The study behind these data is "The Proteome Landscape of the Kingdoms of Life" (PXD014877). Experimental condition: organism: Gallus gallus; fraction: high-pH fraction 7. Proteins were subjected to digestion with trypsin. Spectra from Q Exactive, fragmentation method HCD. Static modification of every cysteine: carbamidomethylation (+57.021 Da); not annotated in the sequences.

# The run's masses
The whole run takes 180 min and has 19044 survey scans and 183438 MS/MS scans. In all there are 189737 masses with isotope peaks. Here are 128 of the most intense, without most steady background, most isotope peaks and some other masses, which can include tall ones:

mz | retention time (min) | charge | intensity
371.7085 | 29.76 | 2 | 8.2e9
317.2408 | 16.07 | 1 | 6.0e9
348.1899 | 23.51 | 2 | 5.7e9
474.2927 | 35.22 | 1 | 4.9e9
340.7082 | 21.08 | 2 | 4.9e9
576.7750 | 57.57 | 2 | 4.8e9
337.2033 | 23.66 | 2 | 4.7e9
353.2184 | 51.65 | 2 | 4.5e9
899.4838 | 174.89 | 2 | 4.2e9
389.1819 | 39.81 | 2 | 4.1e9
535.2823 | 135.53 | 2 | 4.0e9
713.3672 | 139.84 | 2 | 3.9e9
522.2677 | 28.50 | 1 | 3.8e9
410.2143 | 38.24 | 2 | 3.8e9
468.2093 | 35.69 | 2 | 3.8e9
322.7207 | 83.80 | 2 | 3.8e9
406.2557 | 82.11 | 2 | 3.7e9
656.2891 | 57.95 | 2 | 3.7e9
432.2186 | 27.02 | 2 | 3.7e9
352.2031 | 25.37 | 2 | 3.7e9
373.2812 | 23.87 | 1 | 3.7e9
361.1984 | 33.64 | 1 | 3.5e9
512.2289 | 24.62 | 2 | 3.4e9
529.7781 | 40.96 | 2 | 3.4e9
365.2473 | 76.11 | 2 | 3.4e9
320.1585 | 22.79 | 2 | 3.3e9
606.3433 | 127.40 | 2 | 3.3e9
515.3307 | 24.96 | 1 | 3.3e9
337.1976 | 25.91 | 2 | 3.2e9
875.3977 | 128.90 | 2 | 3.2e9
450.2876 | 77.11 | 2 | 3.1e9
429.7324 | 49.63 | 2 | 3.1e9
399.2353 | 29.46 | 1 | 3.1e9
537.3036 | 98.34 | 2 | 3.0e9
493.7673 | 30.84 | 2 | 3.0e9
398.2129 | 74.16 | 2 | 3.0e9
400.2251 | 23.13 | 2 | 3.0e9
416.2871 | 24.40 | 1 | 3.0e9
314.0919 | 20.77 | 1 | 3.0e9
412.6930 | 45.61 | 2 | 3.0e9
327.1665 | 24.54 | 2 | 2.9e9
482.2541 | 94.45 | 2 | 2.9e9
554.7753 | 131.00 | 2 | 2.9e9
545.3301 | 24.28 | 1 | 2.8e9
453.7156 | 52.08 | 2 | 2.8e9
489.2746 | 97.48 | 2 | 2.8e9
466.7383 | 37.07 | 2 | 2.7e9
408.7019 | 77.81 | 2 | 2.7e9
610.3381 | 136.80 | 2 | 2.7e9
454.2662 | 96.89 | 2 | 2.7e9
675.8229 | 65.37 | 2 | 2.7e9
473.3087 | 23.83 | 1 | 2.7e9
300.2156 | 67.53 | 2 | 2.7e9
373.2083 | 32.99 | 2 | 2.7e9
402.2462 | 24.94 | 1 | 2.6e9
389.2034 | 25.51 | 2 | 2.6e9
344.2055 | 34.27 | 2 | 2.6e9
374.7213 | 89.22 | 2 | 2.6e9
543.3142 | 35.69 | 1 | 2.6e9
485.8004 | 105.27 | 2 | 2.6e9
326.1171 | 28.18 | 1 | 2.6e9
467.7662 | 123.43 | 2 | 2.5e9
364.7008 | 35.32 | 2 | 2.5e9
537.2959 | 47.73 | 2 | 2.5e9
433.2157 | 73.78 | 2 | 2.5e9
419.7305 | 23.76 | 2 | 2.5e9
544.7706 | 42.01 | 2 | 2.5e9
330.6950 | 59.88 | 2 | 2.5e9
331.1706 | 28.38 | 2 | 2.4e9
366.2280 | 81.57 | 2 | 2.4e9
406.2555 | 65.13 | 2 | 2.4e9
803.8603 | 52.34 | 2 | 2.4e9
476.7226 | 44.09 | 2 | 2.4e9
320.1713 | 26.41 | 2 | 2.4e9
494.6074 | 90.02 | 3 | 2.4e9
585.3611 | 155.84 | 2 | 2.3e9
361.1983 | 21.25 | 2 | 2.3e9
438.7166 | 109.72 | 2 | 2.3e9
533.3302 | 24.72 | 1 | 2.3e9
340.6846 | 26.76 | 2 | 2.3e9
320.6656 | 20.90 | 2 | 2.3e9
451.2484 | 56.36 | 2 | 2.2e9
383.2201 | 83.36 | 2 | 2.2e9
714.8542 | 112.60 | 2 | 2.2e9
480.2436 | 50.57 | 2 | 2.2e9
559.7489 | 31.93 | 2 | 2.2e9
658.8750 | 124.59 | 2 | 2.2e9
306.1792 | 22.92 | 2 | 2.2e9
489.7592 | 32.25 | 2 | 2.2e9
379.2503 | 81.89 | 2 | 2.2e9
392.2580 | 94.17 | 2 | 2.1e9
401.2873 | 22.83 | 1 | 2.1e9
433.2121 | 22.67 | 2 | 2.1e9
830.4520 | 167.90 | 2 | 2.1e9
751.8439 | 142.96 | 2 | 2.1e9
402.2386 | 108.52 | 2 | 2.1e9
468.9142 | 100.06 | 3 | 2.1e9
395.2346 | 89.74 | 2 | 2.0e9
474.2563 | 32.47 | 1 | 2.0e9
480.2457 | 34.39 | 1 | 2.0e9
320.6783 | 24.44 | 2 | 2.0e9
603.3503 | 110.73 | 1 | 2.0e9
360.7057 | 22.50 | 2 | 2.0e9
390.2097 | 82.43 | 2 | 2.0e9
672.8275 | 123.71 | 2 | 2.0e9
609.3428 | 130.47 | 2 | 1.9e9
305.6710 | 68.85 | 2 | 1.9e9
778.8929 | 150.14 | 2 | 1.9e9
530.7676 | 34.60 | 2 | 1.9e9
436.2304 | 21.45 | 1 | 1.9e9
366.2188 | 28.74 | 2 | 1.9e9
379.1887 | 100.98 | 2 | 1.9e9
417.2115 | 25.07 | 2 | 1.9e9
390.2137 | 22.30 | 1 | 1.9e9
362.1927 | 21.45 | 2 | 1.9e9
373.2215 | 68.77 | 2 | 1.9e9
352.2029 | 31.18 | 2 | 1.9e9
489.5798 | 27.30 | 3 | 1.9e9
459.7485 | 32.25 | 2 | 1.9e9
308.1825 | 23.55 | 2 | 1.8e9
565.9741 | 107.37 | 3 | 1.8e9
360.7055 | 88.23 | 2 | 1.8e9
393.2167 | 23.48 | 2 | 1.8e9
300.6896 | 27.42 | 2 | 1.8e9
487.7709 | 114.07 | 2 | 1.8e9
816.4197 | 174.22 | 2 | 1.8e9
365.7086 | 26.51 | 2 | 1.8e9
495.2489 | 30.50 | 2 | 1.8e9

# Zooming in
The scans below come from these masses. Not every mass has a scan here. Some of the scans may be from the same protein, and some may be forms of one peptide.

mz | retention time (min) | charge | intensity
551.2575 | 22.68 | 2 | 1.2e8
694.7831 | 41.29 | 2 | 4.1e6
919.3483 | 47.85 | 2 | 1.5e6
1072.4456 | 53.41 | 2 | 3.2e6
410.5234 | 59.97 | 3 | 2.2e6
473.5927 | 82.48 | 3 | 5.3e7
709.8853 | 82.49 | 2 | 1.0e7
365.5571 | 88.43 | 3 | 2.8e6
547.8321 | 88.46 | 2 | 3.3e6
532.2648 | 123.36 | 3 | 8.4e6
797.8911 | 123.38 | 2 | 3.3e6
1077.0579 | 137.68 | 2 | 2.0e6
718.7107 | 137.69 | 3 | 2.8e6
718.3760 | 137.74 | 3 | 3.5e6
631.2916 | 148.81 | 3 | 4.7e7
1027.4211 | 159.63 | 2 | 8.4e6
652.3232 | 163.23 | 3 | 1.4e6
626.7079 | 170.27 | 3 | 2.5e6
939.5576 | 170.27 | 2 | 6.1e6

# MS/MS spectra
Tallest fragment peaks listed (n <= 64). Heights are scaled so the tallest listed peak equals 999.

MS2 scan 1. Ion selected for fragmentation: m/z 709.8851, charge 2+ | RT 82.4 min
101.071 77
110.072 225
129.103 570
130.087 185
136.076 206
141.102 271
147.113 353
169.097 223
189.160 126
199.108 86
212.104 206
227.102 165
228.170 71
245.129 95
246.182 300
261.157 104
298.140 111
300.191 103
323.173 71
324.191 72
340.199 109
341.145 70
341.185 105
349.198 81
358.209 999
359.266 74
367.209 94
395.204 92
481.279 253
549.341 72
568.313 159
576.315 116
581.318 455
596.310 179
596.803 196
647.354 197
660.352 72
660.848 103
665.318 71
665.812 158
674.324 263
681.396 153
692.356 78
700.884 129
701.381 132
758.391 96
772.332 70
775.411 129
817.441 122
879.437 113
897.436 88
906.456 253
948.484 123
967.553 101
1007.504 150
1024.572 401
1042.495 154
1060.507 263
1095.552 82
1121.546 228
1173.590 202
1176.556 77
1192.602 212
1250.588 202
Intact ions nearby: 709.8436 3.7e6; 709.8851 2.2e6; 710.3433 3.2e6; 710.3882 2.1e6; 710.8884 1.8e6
Fragment assignments: 110.072 imm H, 129.103 a2, 130.087 y1-NH3, 136.076 imm Y, 147.113 y1, 246.182 y2, 359.266 y3, 367.209 a4, 395.204 b4, 581.318 y11++, 660.352 y13++, 660.848 y13++ 13C, 700.884 prec-H2O++, 701.381 prec-H2O++ 13C, 879.437 b10-H2O, 897.436 b10, 967.553 y9, 1024.572 y10, 1042.495 b11-H2O, 1060.507 b11, 1173.590 b12
Suggested sequence: VGTHGGTLSSYIVK (confidence 0.99)
Source protein: WD repeat-containing protein 70 (WDR70, A0A8V0YAW6)
Looks chimeric with: VKPFMTGAAEQIK, charge 2, m/z 710.39; its peaks: 228.170 b2, 817.441 y8, 948.484 y9, 1095.552 y10, 1192.602 y11

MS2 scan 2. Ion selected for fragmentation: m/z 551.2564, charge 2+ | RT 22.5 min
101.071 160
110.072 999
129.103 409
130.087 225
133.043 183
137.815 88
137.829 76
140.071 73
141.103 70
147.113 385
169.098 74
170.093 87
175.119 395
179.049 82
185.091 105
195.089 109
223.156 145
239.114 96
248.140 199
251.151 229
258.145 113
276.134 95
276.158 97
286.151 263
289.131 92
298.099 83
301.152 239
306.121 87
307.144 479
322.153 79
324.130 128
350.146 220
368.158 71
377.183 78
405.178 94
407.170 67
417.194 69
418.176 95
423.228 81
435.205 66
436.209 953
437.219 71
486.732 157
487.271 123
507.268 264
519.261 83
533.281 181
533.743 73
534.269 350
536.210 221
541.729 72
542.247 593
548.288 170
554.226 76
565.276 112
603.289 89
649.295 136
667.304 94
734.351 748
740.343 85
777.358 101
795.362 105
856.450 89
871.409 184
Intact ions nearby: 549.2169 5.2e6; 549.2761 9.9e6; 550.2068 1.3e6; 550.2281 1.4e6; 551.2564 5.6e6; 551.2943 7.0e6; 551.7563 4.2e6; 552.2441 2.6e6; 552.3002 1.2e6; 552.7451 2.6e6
Fragment assignments: 101.071 imm Q, 110.072 imm H, 129.103 y1-H2O, 130.087 y1-NH3, 133.043 imm C(cam), 147.113 y1, 195.089 int(HG), 239.114 int(TH), 289.131 y2-H2O, 306.121 int(HGE-H2O), 307.144 y2, 324.130 int(HGE), 350.146 b3-H2O, 368.158 b3, 407.170 b4-H2O, 417.194 y3-H2O, 418.176 y3-NH3, 435.205 y3, 436.209 y7++, 486.732 y8++, 536.210 b5-H2O, 542.247 prec-H2O++, 548.288 y4, 554.226 b5, 649.295 b6-H2O, 667.304 b6, 734.351 y6, 777.358 b7-H2O, 795.362 b7, 871.409 y7
Suggested sequence: ETHGELQCK (confidence 0.90)
Source protein: TBC1 domain family member 10A (TBC1D10A, A0A8V0X4R4)

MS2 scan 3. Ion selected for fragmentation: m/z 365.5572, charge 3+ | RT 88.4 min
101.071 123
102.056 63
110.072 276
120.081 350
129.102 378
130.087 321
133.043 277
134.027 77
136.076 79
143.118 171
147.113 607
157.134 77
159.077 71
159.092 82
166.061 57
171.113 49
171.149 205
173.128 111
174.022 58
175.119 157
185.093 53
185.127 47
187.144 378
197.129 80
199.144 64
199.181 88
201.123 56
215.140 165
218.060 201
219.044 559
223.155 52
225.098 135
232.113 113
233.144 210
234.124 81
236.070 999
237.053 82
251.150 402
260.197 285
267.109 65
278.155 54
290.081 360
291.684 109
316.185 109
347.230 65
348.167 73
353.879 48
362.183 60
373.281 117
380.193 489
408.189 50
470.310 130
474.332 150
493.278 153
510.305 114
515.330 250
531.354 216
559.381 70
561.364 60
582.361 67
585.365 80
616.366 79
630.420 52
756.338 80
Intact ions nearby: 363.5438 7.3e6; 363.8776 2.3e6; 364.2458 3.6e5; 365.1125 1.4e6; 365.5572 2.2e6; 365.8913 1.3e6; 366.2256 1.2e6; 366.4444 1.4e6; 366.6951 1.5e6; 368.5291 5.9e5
Fragment assignments: 101.071 imm Q, 102.056 imm E, 110.072 imm H, 129.102 y1-H2O, 130.087 y1-NH3, 147.113 y1, 187.144 y3++, 223.155 a2, 251.150 b2, 260.197 y2, 362.183 b3-H2O, 373.281 y3, 380.193 b3, 474.332 y4, 493.278 b4, 585.365 y5-NH3
Suggested sequence: LHELQTLIK (confidence 0.99)
Source protein: Carbohydrate deacetylase (YDJC, A0A8V0ZX16)

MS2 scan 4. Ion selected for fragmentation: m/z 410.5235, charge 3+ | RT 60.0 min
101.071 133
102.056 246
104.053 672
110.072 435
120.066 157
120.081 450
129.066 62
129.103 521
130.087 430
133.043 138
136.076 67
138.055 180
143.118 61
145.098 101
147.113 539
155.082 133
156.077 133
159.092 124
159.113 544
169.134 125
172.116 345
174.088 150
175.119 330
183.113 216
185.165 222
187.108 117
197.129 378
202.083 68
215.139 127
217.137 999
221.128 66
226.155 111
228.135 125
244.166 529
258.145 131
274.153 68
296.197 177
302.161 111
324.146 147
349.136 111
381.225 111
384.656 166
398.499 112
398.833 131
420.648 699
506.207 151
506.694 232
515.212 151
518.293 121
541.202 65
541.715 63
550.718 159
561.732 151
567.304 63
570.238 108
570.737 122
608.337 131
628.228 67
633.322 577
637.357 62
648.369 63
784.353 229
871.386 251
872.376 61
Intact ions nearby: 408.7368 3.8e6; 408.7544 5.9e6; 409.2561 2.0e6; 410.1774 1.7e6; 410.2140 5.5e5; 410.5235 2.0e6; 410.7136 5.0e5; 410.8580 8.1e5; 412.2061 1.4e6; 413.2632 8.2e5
Fragment assignments: 104.053 imm M, 110.072 imm H, 129.103 y1-H2O, 130.087 y1-NH3, 133.043 imm C(cam), 147.113 y1, 159.092 imm W, 217.137 a2, 226.155 y2-H2O, 244.166 y2, 381.225 y3, 541.202 int(GCWH), 567.304 y4, 784.353 y6, 871.386 y7
Suggested sequence: MLNSGCWHPK (confidence 0.99)
Source protein: WD repeat-containing protein 70 (WDR70, A0A8V0YAW6)

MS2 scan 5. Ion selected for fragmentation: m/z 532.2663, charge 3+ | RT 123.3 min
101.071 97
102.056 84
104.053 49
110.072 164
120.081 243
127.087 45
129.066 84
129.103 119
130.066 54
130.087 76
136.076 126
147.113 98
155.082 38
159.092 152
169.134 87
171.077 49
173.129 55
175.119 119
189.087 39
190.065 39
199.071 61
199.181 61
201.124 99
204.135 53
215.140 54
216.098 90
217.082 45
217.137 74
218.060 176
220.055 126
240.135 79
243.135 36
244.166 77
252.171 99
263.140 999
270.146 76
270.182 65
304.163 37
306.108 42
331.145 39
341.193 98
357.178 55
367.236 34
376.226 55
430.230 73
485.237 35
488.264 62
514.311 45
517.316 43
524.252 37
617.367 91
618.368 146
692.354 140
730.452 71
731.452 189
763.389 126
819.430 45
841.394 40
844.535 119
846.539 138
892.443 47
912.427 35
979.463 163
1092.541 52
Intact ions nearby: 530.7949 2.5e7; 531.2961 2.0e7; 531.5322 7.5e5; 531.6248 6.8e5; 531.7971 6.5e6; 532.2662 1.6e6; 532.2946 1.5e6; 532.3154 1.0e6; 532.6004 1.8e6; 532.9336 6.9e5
Fragment assignments: 102.056 imm E, 110.072 imm H, 120.081 imm F, 129.103 y1-H2O, 130.087 y1-NH3, 147.113 y1, 199.071 b2-NH3, 204.135 y2, 216.098 b2, 341.193 y3, 485.237 b5-H2O, 488.264 y4, 692.354 y6, 763.389 y7, 892.443 y8, 979.463 y9, 1092.541 y10
Suggested sequence: TNSSLLSEAGFFHGK (confidence 0.99)
Source protein: Carbohydrate deacetylase (YDJC, A0A8V0ZX16)

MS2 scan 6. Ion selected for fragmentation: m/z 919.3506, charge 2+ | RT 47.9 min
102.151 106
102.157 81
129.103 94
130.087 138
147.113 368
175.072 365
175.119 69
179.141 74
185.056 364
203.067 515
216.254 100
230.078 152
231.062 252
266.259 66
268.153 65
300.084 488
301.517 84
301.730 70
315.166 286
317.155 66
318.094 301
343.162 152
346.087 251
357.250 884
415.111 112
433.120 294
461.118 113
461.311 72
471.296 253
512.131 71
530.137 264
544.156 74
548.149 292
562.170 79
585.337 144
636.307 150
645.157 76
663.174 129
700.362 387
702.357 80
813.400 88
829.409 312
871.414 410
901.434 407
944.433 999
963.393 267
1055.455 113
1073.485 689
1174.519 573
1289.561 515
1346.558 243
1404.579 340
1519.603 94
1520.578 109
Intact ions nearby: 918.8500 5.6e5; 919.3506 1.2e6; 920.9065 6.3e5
Fragment assignments: 129.103 y1-H2O, 130.087 y1-NH3, 147.113 y1, 175.072 a2, 185.056 b2-H2O, 203.067 b2, 230.078 int(DN), 231.062 int(DD), 300.084 b3-H2O, 318.094 b3, 346.087 int(DDD), 357.250 y3, 415.111 b4-H2O, 433.120 b4, 461.118 int(DDDD), 471.296 y4, 530.137 b5-H2O, 548.149 b5, 585.337 y5, 645.157 b6-H2O, 663.174 b6, 700.362 y6, 829.409 y7, 944.433 y8, 1055.455 y9-H2O, 1073.485 y9, 1174.519 y10, 1289.561 y11, 1404.579 y12, 1519.603 y13
Suggested sequence: DSDDDDTEDEDNNPIK at M+1 (confidence 0.99)
Source protein: WD repeat-containing protein 70 (WDR70, A0A8V0YAW6)

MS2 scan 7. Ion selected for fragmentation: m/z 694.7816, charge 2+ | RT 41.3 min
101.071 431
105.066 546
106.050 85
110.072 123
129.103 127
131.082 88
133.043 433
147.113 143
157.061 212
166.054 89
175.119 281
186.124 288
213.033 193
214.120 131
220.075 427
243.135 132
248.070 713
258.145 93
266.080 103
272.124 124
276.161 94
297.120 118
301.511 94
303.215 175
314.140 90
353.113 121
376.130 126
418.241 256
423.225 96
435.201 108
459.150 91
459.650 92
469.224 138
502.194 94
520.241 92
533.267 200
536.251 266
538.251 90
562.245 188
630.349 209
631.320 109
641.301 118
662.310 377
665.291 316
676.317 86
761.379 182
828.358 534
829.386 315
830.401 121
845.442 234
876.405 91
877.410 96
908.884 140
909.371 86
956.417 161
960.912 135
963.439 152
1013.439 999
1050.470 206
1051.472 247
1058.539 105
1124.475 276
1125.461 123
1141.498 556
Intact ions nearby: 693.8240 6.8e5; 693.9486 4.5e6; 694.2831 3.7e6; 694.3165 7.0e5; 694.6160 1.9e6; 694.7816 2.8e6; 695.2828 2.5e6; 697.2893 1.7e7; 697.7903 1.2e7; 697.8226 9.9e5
Fragment assignments: 101.071 imm Q, 133.043 imm C(cam), 175.119 y1, 220.075 a2, 248.070 b2, 376.130 b3, 435.201 y3, 536.251 y4, 562.245 y9-H2O++, 665.291 y5, 828.358 y6, 956.417 y7, 1013.439 y8, 1124.475 y9-NH3, 1141.498 y9
Suggested sequence: SCQGQYETMER (confidence 0.99)
Source protein: TBC1 domain family member 10A (TBC1D10A, A0A8V0X4R4)
Looks chimeric with: CSQEDHCLSSDVEDDRK, charge 3, m/z 693.95; its peaks: 147.113 y1, 303.215 y2, 418.241 y3, 533.267 y4, 662.310 y5, 761.379 y6, 876.405 y7, 963.439 y8, 1050.470 y9

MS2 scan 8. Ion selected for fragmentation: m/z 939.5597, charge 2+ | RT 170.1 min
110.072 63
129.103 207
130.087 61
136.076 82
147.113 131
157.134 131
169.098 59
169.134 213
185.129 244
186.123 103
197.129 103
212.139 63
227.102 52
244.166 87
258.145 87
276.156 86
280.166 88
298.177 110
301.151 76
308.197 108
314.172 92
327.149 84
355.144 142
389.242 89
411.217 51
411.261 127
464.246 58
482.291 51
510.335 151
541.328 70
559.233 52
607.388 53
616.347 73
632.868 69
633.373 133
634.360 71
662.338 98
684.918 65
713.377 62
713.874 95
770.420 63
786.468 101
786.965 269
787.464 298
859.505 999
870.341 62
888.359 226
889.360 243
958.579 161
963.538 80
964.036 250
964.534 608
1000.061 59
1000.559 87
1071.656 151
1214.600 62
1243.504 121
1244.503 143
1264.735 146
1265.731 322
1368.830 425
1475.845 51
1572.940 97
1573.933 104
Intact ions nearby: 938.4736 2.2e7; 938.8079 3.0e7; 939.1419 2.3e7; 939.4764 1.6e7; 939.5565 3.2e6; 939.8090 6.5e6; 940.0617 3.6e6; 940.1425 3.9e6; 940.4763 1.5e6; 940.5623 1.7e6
Fragment assignments: 129.103 y1-H2O, 130.087 y1-NH3, 147.113 y1, 157.134 a2, 185.129 b2, 244.166 y2, 280.166 int(PSI-H2O), 298.177 int(PSI), 314.172 b3, 411.261 int(PSII), 684.918 y14++, 859.505 y9, 958.579 y10, 1071.656 y11, 1368.830 y14
Suggested sequence: ALEPVPSIIVPPGPAPVPK (confidence 0.99)
Source protein: TBC1 domain family member 10A (TBC1D10A, A0A8V0X4R4)
Looks chimeric with: GKDEEEEAPPCPPIPSHGSILALLEK, charge 3, m/z 938.47; its peaks: 186.123 b2, 276.156 y2, 301.151 b3, 389.242 y3, 559.233 b5, 888.359 b8, 1264.735 y12

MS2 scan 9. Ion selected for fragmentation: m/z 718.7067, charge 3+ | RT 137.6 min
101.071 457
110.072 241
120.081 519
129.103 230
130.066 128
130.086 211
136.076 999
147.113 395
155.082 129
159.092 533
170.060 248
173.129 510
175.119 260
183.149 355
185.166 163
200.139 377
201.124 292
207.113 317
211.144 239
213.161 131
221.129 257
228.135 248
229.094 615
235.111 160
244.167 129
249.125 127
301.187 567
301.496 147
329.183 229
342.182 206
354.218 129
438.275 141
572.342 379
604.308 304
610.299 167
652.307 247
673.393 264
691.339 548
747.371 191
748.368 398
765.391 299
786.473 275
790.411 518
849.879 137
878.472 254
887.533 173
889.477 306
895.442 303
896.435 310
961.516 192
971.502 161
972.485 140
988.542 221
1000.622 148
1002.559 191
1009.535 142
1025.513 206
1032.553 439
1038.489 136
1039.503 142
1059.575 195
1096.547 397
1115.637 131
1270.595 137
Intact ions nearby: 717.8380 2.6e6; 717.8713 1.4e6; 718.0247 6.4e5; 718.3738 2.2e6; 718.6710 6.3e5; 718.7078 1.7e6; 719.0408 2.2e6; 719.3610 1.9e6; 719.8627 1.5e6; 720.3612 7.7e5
Fragment assignments: 101.071 imm Q, 129.103 y1-H2O, 130.086 y1-NH3, 136.076 imm Y, 147.113 y1, 173.129 a2, 200.139 y2-H2O, 201.124 b2, 301.187 a3, 329.183 b3, 604.308 y6, 691.339 y7, 790.411 y8, 889.477 y9, 1002.559 y10, 1115.637 y11
Suggested sequence: SLQYSSTGDVILVVSGNSQAK at M+1 (confidence 0.90)
Source protein: WD repeat-containing protein 70 (WDR70, A0A8V0YAW6)

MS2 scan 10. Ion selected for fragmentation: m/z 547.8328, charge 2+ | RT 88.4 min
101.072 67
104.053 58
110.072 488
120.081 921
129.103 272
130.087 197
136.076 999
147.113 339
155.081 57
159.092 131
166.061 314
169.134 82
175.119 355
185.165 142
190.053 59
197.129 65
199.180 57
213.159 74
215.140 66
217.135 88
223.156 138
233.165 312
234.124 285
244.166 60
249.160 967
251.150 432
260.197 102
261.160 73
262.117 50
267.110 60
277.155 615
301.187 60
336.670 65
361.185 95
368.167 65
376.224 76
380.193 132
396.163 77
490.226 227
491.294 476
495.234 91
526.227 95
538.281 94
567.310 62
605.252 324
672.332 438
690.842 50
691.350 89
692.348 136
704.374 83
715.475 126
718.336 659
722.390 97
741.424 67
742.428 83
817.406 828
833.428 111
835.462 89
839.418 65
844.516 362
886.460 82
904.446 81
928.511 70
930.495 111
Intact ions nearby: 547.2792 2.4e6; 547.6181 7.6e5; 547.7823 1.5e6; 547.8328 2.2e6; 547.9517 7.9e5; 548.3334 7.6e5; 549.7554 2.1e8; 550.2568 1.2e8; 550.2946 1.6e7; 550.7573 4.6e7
The same neutral mass as scan 3, at another charge and at about the same time. The peaks in common include scan 3's b2, b3, y1 and y2.
Fragment assignments: 101.072 imm Q, 110.072 imm H, 129.103 y1-H2O, 130.087 y1-NH3, 147.113 y1, 223.156 a2, 251.150 b2, 260.197 y2, 380.193 b3, 491.294 y8++, 704.374 b6-H2O, 715.475 y6, 722.390 b6, 835.462 b7, 844.516 y7
Suggested sequence: LHELQTLIK (confidence 0.98)
Source protein: Carbohydrate deacetylase (YDJC, A0A8V0ZX16)

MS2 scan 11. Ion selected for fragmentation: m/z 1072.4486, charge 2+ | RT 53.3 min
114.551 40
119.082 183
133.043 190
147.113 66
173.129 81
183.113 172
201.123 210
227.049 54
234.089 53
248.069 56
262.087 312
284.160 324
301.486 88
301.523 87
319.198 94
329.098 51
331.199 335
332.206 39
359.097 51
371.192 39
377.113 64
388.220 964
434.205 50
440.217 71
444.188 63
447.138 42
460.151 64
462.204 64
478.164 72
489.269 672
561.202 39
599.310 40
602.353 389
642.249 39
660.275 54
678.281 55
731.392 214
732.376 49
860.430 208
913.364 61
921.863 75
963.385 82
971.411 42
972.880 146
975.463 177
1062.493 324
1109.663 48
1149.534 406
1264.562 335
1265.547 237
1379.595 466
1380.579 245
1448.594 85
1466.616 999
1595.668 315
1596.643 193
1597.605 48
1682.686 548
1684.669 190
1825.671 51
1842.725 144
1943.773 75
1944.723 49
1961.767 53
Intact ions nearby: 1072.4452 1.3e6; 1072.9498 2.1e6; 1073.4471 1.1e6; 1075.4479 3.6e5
Fragment assignments: 133.043 imm C(cam), 147.113 y1, 173.129 a2, 183.113 b2-H2O, 201.123 b2, 248.069 int(CS), 262.087 int(TC), 284.160 b3-H2O, 331.199 y3, 371.192 y4-NH3, 377.113 int(CSE), 388.220 y4, 434.205 a4, 444.188 b4-H2O, 447.138 int(ESDD), 462.204 b4, 478.164 int(TCSE), 489.269 y5, 602.353 y6, 660.275 b6-H2O, 678.281 b6, 731.392 y7, 860.430 y8, 913.364 y17-NH3++, 921.863 y17++, 963.385 y18-H2O++, 975.463 y9, 1062.493 y10, 1149.534 y11, 1264.562 y12, 1379.595 y13, 1448.594 y14-H2O, 1466.616 y14, 1595.668 y15, 1682.686 y16, 1825.671 y17-NH3, 1842.725 y17, 1943.773 y18
Suggested sequence: VTTCSESDDSSDEELTGPSK (confidence 0.99)
Source protein: WD repeat-containing protein 70 (WDR70, A0A8V0YAW6)

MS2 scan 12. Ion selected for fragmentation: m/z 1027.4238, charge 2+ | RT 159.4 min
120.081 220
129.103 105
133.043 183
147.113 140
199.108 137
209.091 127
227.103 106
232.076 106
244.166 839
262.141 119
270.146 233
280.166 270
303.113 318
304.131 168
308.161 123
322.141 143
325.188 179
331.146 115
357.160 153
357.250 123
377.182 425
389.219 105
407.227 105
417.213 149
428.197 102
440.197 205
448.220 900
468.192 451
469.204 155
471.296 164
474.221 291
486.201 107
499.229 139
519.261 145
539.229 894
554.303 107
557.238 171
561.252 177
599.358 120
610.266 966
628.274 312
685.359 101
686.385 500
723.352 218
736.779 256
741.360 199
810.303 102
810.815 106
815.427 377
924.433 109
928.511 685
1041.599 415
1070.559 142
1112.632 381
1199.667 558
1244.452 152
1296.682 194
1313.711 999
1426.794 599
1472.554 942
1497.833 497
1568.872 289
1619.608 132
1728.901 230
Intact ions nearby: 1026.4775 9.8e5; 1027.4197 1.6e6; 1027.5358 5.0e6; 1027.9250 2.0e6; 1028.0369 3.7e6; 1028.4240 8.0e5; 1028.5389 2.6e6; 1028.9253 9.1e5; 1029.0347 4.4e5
Fragment assignments: 120.081 imm F, 129.103 y1-H2O, 133.043 imm C(cam), 147.113 y1, 262.141 y2, 270.146 b3-H2O, 417.213 b4-H2O, 474.221 y4, 561.252 y5, 736.779 y12++, 1244.452 y10, 1472.554 y12, 1619.608 y13
Suggested sequence: LSSFFPMTDCCFSPDDK (confidence 0.90)
Source protein: WD repeat-containing protein 70 (WDR70, A0A8V0YAW6)
Looks chimeric with: EPVCAALNSAILESQNLPK, charge 2, m/z 1027.53; its peaks: 227.103 b2, 244.166 y2, 357.250 y3, 471.296 y4, 486.201 b4, 557.238 b5, 628.274 b6, 686.385 y6, 741.360 b7, 815.427 y7, 928.511 y8, 1041.599 y9, 1112.632 y10, 1199.667 y11, 1313.711 y12, 1426.794 y13, 1497.833 y14, 1568.872 y15, 1728.901 y16

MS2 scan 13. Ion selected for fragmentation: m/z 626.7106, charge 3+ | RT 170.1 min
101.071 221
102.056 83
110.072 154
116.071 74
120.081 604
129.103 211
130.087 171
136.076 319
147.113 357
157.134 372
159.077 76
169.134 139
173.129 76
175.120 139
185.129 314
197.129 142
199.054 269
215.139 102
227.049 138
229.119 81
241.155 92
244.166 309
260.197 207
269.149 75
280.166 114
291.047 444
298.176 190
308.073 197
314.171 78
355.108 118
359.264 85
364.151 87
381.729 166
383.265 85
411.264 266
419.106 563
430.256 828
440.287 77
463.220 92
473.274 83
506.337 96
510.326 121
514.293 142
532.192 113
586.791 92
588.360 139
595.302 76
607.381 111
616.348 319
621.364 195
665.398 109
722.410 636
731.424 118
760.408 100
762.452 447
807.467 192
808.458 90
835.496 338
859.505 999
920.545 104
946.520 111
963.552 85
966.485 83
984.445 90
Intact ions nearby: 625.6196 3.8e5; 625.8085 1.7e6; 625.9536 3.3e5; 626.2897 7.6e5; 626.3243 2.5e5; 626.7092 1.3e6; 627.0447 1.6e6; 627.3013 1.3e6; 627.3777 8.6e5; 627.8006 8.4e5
The same neutral mass as scan 8, in a different charge state and at about the same time. Shared peaks include that scan's b2, b3, y1, y2 and y9.
Fragment assignments: 102.056 imm E, 129.103 y1-H2O, 130.087 y1-NH3, 147.113 y1, 157.134 a2, 185.129 b2, 244.166 y2, 280.166 int(PSI-H2O), 298.176 int(PSI), 314.171 b3, 381.729 y8++, 430.256 y9++, 440.287 y4, 510.326 int(PSIIV), 607.381 int(PVPSII), 665.398 y7, 762.452 y8, 807.467 b8, 859.505 y9, 920.545 b9
Suggested sequence: ALEPVPSIIVPPGPAPVPK (confidence 0.99)
Source protein: TBC1 domain family member 10A (TBC1D10A, A0A8V0X4R4)

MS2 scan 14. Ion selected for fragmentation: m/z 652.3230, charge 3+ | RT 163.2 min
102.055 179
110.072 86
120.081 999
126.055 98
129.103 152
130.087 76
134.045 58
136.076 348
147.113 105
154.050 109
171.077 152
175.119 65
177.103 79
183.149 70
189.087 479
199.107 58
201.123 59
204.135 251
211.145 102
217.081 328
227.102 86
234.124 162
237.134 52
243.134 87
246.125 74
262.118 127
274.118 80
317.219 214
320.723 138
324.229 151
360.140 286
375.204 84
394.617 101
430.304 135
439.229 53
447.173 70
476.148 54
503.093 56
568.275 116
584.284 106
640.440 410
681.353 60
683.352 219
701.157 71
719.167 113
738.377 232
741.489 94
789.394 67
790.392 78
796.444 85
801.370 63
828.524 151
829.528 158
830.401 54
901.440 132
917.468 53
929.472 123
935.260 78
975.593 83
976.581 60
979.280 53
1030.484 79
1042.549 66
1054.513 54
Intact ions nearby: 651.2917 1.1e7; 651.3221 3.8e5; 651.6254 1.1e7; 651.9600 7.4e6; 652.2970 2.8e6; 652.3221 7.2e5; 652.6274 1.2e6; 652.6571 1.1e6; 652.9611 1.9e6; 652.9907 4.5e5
Fragment assignments: 102.055 imm E, 110.072 imm H, 120.081 imm F, 136.076 imm Y, 175.119 y1, 237.134 b2, 439.229 y3, 568.275 y4, 584.284 b5, 681.353 y5, 683.352 b6, 738.377 y6, 796.444 b7, 901.440 y7, 1030.484 y8, 1054.513 b9
Suggested sequence: HVFAEVLEEYGIEYTR (confidence 0.99)
Source protein: Carbohydrate deacetylase (YDJC, A0A8V0ZX16)

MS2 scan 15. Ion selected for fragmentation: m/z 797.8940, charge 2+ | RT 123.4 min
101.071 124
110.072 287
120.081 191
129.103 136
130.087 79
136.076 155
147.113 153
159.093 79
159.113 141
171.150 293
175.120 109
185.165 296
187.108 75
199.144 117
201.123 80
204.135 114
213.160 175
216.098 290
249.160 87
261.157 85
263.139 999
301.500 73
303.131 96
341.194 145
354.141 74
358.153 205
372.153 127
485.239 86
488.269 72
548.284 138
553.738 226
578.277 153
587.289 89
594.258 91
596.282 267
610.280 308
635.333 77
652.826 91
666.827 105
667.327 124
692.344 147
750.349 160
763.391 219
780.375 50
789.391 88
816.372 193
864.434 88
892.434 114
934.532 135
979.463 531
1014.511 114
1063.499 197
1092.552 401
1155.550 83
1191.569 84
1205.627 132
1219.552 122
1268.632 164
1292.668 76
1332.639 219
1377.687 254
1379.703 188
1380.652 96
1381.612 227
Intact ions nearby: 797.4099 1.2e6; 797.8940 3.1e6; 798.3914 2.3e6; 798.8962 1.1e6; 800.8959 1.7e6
The same neutral mass as scan 5, at another charge and at about the same time. Recurring here: that scan's y2, y3, y4, y6, y7, y8, y9 and y10.
Fragment assignments: 110.072 imm H, 120.081 imm F, 129.103 y1-H2O, 130.087 y1-NH3, 147.113 y1, 187.108 y2-NH3, 204.135 y2, 216.098 b2, 303.131 b3, 341.194 y3, 372.153 b4-H2O, 485.239 b5-H2O, 488.269 y4, 635.333 y5, 692.344 y6, 763.391 y7, 789.391 prec-NH3++, 892.434 y8, 979.463 y9, 1092.552 y10, 1205.627 y11, 1292.668 y12, 1379.703 y13
Suggested sequence: TNSSLLSEAGFFHGK (confidence 0.99)
Source protein: Carbohydrate deacetylase (YDJC, A0A8V0ZX16)

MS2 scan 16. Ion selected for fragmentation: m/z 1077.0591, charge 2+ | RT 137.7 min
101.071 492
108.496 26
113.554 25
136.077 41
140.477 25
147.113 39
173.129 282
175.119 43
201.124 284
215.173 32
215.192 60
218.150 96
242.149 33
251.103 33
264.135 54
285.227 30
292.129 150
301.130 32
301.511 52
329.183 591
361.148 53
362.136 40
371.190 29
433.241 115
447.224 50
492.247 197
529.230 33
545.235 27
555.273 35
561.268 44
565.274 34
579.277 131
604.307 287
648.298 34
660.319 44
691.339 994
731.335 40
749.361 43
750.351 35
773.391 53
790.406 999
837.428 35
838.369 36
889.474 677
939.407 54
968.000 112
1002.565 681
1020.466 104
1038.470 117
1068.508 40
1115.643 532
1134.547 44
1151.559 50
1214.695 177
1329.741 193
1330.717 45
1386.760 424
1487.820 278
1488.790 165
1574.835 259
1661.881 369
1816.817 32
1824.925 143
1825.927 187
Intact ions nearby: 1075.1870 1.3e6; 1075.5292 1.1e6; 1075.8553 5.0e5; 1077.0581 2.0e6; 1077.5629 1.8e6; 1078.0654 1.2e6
Fragment assignments: 101.071 imm Q, 136.077 imm Y, 147.113 y1, 173.129 a2, 201.124 b2, 218.150 y2, 242.149 int(LQ), 251.103 int(YS), 264.135 int(QY-CO), 292.129 int(QY), 329.183 b3, 433.241 y4, 492.247 b4, 561.268 b5-H2O, 579.277 b5, 604.307 y6, 648.298 b6-H2O, 691.339 y7, 790.406 y8, 889.474 y9, 939.407 b9, 968.000 y19-H2O++, 1002.565 y10, 1020.466 b10-H2O, 1038.470 b10, 1115.643 y11, 1151.559 b11, 1329.741 y13, 1386.760 y14, 1487.820 y15, 1574.835 y16, 1661.881 y17, 1824.925 y18, 1825.927 y18 13C
Suggested sequence: SLQYSSTGDVILVVSGNSQAK (confidence 0.99)
Source protein: WD repeat-containing protein 70 (WDR70, A0A8V0YAW6)

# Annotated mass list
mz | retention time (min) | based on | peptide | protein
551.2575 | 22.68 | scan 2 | ETHGELQCK | TBC1D10A
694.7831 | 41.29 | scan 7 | SCQGQYETMER | TBC1D10A
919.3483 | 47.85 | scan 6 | DSDDDDTEDEDNNPIK at M+1 | WDR70
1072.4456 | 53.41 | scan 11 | VTTCSESDDSSDEELTGPSK | WDR70
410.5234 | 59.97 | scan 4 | MLNSGCWHPK | WDR70
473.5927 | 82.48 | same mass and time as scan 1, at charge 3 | VGTHGGTLSSYIVK | WDR70
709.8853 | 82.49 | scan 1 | VGTHGGTLSSYIVK | WDR70
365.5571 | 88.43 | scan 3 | LHELQTLIK | YDJC
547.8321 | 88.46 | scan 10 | LHELQTLIK | YDJC
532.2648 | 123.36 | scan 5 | TNSSLLSEAGFFHGK | YDJC
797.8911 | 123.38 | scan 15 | TNSSLLSEAGFFHGK | YDJC
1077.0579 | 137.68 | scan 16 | SLQYSSTGDVILVVSGNSQAK | WDR70
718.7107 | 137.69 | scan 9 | SLQYSSTGDVILVVSGNSQAK at M+1 | WDR70
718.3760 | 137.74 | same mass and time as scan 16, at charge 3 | SLQYSSTGDVILVVSGNSQAK | WDR70
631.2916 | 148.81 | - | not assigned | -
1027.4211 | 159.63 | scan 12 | LSSFFPMTDCCFSPDDK | WDR70
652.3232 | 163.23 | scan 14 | HVFAEVLEEYGIEYTR | YDJC
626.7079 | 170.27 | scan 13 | ALEPVPSIIVPPGPAPVPK | TBC1D10A
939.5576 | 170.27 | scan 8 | ALEPVPSIIVPPGPAPVPK | TBC1D10A

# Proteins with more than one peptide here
- Scans 1, 4, 6, 9, 11, 12 and 16: 6 peptides of WD repeat-containing protein 70 (WDR70, A0A8V0YAW6). These scans cover residues 97-116, 145-160, 226-246, 277-286, 412-428 and 569-582 of its 645 residues.
- Scans 2, 7, 8 and 13: 3 peptides of TBC1 domain family member 10A (TBC1D10A, A0A8V0X4R4). These scans cover residues 340-350, 391-399 and 420-438 of its 497 residues.
- Scans 3, 5, 10, 14 and 15: 3 peptides of Carbohydrate deacetylase (YDJC, A0A8V0ZX16). These scans cover residues 76-90, 143-158 and 278-286 of its 306 residues.